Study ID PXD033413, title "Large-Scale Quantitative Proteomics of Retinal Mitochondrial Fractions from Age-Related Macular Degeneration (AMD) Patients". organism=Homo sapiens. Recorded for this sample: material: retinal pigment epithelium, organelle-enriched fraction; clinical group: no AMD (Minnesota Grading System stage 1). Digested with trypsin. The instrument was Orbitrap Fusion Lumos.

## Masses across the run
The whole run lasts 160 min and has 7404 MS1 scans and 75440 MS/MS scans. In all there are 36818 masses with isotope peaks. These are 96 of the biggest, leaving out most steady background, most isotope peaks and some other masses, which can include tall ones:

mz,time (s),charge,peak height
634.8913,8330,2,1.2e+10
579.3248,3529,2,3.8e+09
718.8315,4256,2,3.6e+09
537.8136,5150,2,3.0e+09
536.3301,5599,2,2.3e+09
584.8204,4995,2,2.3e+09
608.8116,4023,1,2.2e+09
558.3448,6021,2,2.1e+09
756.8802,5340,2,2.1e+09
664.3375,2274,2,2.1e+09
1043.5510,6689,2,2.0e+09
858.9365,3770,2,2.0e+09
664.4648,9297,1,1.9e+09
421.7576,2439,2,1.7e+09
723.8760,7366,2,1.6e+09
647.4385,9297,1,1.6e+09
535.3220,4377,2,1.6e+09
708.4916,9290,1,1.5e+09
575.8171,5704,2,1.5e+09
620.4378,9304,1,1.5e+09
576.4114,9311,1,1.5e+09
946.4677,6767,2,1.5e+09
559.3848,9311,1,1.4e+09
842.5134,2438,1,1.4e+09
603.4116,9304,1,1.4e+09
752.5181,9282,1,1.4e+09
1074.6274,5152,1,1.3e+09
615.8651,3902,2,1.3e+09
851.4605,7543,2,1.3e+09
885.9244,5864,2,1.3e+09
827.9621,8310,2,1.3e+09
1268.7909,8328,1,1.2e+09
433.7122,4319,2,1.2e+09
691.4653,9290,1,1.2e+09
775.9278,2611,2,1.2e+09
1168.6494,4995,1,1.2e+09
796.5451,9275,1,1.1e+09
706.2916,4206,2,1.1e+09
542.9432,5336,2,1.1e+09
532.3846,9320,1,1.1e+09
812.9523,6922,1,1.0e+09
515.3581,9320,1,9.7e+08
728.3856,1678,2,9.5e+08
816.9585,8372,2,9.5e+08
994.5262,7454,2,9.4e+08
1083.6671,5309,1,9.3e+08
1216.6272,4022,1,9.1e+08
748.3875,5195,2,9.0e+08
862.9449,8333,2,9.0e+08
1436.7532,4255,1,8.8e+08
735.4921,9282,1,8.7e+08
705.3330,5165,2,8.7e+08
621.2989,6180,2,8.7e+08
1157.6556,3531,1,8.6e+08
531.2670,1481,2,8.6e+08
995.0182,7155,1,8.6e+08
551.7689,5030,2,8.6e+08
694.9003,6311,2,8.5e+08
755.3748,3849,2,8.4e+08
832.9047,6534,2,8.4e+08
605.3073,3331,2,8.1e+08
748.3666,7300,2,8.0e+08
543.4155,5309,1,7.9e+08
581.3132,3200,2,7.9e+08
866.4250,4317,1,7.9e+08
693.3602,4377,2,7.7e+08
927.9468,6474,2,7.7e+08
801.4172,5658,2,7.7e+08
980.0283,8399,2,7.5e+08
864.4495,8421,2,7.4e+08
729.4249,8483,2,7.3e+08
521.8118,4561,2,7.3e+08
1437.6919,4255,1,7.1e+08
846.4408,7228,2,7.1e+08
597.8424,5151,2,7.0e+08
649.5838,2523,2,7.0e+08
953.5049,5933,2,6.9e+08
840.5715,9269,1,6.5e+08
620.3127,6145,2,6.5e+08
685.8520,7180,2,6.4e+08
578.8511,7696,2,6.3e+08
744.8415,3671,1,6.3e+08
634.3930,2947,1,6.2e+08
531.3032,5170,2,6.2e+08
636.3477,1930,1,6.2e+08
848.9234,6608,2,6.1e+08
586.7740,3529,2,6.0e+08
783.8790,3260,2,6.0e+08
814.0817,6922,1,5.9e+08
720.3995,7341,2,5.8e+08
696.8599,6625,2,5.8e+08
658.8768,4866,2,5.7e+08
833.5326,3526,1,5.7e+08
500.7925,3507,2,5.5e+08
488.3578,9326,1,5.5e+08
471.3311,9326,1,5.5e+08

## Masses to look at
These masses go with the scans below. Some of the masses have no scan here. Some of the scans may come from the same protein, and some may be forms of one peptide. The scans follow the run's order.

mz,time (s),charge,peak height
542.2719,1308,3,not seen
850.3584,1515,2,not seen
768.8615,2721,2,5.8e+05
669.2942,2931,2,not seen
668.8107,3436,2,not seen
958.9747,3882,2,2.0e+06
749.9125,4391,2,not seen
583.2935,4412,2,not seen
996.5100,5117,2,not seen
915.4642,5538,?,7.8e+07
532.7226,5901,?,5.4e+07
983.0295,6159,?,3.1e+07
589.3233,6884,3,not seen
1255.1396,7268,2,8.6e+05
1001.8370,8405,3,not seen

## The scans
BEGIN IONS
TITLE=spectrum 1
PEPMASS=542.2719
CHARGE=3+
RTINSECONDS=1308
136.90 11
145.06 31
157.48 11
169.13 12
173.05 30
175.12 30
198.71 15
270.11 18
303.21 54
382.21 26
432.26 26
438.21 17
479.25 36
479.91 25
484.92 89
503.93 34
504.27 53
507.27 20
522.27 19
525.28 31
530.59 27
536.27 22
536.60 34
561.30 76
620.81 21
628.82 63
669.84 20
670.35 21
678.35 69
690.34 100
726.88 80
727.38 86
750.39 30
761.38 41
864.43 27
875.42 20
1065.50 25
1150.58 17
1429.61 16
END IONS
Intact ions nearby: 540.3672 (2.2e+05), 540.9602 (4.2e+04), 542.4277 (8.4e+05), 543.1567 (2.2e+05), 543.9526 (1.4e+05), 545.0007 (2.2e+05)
Likeliest peptide: DGPVRPQNAEEEKR
Confidence: high, 99%
Annotated peaks:
ion	m/z
a2	145.06
b2	173.05
y1	175.12
b3	270.11
y2	303.21
y3	432.26
y7^2+	438.21
y12^3+	484.92
b5-H2O	507.27
b5	525.28
p-H2O^3+	536.27
p-NH3^3+	536.60
y4	561.30
y10^2+	628.82
y11-NH3^2+	669.84
y11-NH3^2+ isotope	670.35
y11^2+	678.35
y5	690.34
y12^2+	726.88
y12^2+ isotope	727.38
b7	750.39
y6	761.38
b8	864.43
y7	875.42

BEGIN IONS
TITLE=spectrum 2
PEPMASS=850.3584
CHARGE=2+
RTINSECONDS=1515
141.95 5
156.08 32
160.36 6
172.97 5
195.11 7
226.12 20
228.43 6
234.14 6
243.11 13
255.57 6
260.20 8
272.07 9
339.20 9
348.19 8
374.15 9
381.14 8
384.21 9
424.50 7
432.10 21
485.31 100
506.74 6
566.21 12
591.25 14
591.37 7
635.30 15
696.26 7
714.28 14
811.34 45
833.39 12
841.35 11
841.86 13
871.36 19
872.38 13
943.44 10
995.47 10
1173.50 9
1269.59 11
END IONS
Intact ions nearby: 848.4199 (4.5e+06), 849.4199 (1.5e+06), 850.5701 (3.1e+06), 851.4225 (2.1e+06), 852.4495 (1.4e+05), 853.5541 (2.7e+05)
Likeliest peptide: EPGDQGPAHPPGADMSH
Confidence: fairly high, 90%
Annotated peaks:
ion	m/z
y1	156.08
int GPA	226.12
y2	243.11
y3	374.15
b4-H2O	381.14
b6-H2O	566.21
y7	714.28
y8	811.34
p-H2O^2+	841.35
p-H2O^2+ isotope	841.86
b9-H2O	871.36
y12	1173.50

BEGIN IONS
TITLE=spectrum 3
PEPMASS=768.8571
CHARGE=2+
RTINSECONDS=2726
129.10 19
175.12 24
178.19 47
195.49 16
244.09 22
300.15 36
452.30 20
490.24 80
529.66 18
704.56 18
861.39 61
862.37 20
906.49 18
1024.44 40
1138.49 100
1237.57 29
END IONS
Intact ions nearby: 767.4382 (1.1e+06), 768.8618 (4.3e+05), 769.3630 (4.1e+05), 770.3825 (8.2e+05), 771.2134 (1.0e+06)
Likeliest peptide: ADIVNYNQEPMSR
Confidence: high, 99%
Annotated peaks:
ion	m/z
y1	175.12
b3	300.15
y4	490.24
y7	861.39
y8	1024.44
y9	1138.49
y10	1237.57

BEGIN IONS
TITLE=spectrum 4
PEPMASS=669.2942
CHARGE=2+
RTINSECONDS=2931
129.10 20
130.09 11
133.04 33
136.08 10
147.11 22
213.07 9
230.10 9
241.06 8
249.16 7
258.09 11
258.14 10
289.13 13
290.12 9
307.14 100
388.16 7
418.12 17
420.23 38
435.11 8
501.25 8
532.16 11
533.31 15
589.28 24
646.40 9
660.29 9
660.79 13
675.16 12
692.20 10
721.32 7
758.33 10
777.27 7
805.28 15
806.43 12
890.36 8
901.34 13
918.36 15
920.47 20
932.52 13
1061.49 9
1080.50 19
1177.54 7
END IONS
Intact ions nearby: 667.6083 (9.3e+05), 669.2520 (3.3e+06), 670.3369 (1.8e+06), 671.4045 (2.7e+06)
Likeliest peptide: C[+57.0215]PC[+57.0215]NC[+57.0215]LLIC[+57.0215]K
Confidence: high, 99%
Annotated peaks:
ion	m/z
y1-H2O	129.10
y1-NH3	130.09
a1	133.04
y1	147.11
a2	230.10
b2	258.09
y2-H2O	289.13
y2-NH3	290.12
y2	307.14
int NC[+57.0215]L	388.16
b3	418.12
y3	420.23
int C[+57.0215]NC[+57.0215]	435.11
int NC[+57.0215]LL	501.25
b4	532.16
y4	533.31
y9^2+	589.28
y5	646.40
p-H2O^2+	660.29
p-H2O^2+ isotope	660.79
b5-NH3	675.16
b5	692.20
int PC[+57.0215]NC[+57.0215]LL	758.33
b6	805.28
y6	806.43
a7	890.36
b7-NH3	901.34
b7	918.36
y7	920.47
y8	1080.50
y9	1177.54

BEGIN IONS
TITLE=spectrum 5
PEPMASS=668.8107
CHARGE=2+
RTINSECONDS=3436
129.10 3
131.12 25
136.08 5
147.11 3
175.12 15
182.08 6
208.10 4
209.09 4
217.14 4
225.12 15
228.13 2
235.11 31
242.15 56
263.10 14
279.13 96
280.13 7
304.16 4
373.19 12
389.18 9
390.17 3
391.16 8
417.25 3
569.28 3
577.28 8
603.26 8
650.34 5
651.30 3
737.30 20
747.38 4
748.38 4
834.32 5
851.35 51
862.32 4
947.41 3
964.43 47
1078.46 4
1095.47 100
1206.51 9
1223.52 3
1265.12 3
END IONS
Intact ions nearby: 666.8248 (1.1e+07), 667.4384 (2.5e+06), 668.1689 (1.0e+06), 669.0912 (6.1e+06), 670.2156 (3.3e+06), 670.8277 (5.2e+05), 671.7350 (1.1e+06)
Likeliest peptide: LQMLNC[+57.0215]C[+57.0215]IER
Confidence: high, 99%
Annotated peaks:
ion	m/z
y1	175.12
b2-NH3	225.12
int LN	228.13
b2	242.15
y2	304.16
b3	373.19
y3	417.25
y4	577.28
y9-H2O^2+	603.26
y5	737.30
y6-NH3	834.32
y6	851.35
y7-NH3	947.41
y7	964.43
y8	1095.47
y9-NH3	1206.51
y9	1223.52

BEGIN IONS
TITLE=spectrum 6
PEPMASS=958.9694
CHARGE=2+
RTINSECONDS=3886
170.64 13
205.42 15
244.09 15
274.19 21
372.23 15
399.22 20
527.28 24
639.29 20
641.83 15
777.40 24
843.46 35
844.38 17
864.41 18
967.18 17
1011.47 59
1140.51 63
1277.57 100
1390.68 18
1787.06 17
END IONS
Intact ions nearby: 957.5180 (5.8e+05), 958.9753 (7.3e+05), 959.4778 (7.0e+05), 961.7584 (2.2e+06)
Likeliest peptide: VLQDAIHEFSGTSEEVR
Confidence: fairly high, 90%
Annotated peaks:
ion	m/z
int QD	244.09
y2	274.19
b5	527.28
y11^2+	639.29
y15-NH3^2+	844.38
y8	864.41
y9	1011.47
y10	1140.51
y11	1277.57
y12	1390.68

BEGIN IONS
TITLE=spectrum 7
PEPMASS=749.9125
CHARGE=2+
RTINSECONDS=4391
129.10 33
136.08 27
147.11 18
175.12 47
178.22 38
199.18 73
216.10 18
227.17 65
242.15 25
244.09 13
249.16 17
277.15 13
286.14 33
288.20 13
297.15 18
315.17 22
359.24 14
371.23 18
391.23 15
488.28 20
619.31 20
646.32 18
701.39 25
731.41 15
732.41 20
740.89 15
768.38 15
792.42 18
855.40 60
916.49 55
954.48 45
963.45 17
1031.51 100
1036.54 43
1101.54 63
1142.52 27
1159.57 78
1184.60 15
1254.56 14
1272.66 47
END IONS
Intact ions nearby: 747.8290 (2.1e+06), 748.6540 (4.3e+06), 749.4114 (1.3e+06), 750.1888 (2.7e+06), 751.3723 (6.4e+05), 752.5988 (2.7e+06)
Likeliest peptide: LLLQDSQNVEALR
Confidence: high, 99%
Annotated peaks:
ion	m/z
y1	175.12
a2	199.18
int SQ	216.10
b2	227.17
int LQ	242.15
int QD	244.09
y2	288.20
y3	359.24
y4	488.28
y6	701.39
y8	916.49
y9	1031.51
y10	1159.57
y11	1272.66
Probable second peptide in the scan: LDGLFVSDLNGGHR, 2+, precursor 750.38. Ions: b3 286.14, y8 855.40, y9 954.48, y10 1101.54

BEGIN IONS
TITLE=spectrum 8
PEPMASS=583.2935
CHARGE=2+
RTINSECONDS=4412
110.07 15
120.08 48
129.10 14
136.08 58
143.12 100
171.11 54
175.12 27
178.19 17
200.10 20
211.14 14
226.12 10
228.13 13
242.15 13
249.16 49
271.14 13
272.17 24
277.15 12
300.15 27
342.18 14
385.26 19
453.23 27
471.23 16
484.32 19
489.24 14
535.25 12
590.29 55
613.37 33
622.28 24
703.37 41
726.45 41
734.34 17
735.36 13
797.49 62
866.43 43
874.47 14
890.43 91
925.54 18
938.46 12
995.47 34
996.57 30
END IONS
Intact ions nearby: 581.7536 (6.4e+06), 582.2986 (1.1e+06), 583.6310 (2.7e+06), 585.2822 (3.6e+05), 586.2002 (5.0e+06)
Likeliest peptide: GLEYLHFMR
Confidence: high, 99%
Annotated peaks:
ion	m/z
imm. H	110.07
imm. F	120.08
imm. Y	136.08
a2	143.12
b2	171.11
y1	175.12
int YL-CO	249.16
int YL	277.15
b3	300.15
y3	453.23
y7-H2O^2+	489.24
y4	590.29
y5	703.37
y6	866.43
y7	995.47
Probable second peptide in the scan: AVAQALEVIPR, 2+, precursor 583.85. Ions: b3 242.15, y2 272.17, y3 385.26, y4 484.32, y5 613.37, y6 726.45, y7 797.49, y8 925.54

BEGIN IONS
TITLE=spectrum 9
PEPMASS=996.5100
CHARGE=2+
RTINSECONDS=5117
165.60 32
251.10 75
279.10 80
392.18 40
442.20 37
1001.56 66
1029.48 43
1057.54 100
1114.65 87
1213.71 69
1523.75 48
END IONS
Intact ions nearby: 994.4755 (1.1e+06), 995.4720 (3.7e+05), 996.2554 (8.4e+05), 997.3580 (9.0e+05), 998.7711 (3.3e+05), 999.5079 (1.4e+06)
Likeliest peptide: DYIEEEVIDEKGNVVLK
Confidence: fairly high, 90%
Annotated peaks:
ion	m/z
a2	251.10
b2	279.10
b3	392.18
y9	1001.56
y10	1114.65
y11	1213.71

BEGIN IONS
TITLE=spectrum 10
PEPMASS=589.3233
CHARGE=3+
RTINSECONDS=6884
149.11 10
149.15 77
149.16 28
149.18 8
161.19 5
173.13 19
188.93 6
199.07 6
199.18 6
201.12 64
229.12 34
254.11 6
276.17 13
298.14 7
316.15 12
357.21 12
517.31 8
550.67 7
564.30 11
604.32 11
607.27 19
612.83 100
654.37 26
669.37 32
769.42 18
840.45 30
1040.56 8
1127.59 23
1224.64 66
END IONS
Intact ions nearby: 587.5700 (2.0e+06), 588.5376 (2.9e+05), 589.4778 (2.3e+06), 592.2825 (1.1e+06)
Likeliest peptide: VESILPSSLWHQLTR
Confidence: high, 99%
Annotated peaks:
ion	m/z
a2	201.12
b2	229.12
y2	276.17
b3-H2O	298.14
b3	316.15
y4	517.31
y9^2+	564.30
y10^2+	612.83
y5	654.37
y11^2+	669.37
y13^2+	769.42
y6	840.45
y8	1040.56
y9	1127.59
y10	1224.64

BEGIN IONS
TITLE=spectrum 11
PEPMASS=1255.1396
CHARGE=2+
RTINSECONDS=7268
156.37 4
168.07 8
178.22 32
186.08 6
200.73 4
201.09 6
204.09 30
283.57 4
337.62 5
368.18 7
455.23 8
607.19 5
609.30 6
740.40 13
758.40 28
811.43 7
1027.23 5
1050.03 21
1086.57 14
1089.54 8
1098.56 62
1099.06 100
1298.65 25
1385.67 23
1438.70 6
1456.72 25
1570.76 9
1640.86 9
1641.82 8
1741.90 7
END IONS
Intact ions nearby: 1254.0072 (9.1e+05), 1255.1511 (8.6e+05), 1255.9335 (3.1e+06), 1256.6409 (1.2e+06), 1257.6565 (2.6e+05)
Likeliest peptide: AELPPPYTAIASPDASGIPVINC[+57.0215]R
Confidence: fairly high, 90%
Annotated peaks:
ion	m/z
b2	201.09
int PPPY	455.23
y6	758.40
y20^2+	1050.03
y10	1086.57
y21-H2O^2+	1089.54
y21^2+	1098.56
y21^2+ isotope	1099.06
y12	1298.65
y13	1385.67
y14-H2O	1438.70
y14	1456.72
y16	1640.86
y17	1741.90

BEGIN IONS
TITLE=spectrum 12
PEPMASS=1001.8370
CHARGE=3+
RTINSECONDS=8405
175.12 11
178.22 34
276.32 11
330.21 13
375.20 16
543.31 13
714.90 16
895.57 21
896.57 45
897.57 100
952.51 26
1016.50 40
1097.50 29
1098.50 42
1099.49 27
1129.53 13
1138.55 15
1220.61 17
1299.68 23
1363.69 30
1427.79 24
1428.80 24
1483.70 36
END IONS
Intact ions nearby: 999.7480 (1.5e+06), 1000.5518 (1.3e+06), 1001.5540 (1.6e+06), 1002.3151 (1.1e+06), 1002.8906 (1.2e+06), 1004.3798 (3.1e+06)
Likeliest peptide: unassigned

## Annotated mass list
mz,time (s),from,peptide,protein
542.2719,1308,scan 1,DGPVRPQNAEEEKR,SLC39A7
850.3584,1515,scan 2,EPGDQGPAHPPGADMSH,MRPS2
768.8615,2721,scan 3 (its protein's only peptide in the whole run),ADIVNYNQEPMSR,RAB28 (rests on one peptide)
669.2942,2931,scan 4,C[+57.0215]PC[+57.0215]NC[+57.0215]LLIC[+57.0215]K,PIP4P2 (or a close relative)
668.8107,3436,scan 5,LQMLNC[+57.0215]C[+57.0215]IER,RAB3GAP1
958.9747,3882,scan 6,VLQDAIHEFSGTSEEVR,TTC21B
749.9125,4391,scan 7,LLLQDSQNVEALR,TTC21B
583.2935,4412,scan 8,GLEYLHFMR,STK4 (or a close relative)
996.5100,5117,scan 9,DYIEEEVIDEKGNVVLK,RAB3GAP1
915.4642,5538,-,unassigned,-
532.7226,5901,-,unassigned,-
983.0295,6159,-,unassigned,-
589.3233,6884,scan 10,VESILPSSLWHQLTR,ST7 (or a close relative)
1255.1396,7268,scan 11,AELPPPYTAIASPDASGIPVINC[+57.0215]R,PIP4P2
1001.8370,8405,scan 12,unassigned,-

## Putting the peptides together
- Scans 4 and 11: 2 peptides of Type 2 phosphatidylinositol 4,5-bisphosphate 4-phosphatase (PIP4P2, Q8N4L2). These scans cover residues 36-59 and 99-108 of its 257 residues. 1 of the peptides could also come from a close relative.
- Scans 5 and 9: 2 peptides of Rab3 GTPase-activating protein catalytic subunit (RAB3GAP1, Q15042). These scans cover residues 517-526 and 706-722 of its 981 residues.
- Scans 6 and 7: 2 peptides of Tetratricopeptide repeat protein 21B (TTC21B, Q7Z4L5). These scans cover residues 238-250 and 639-655 of its 1316 residues.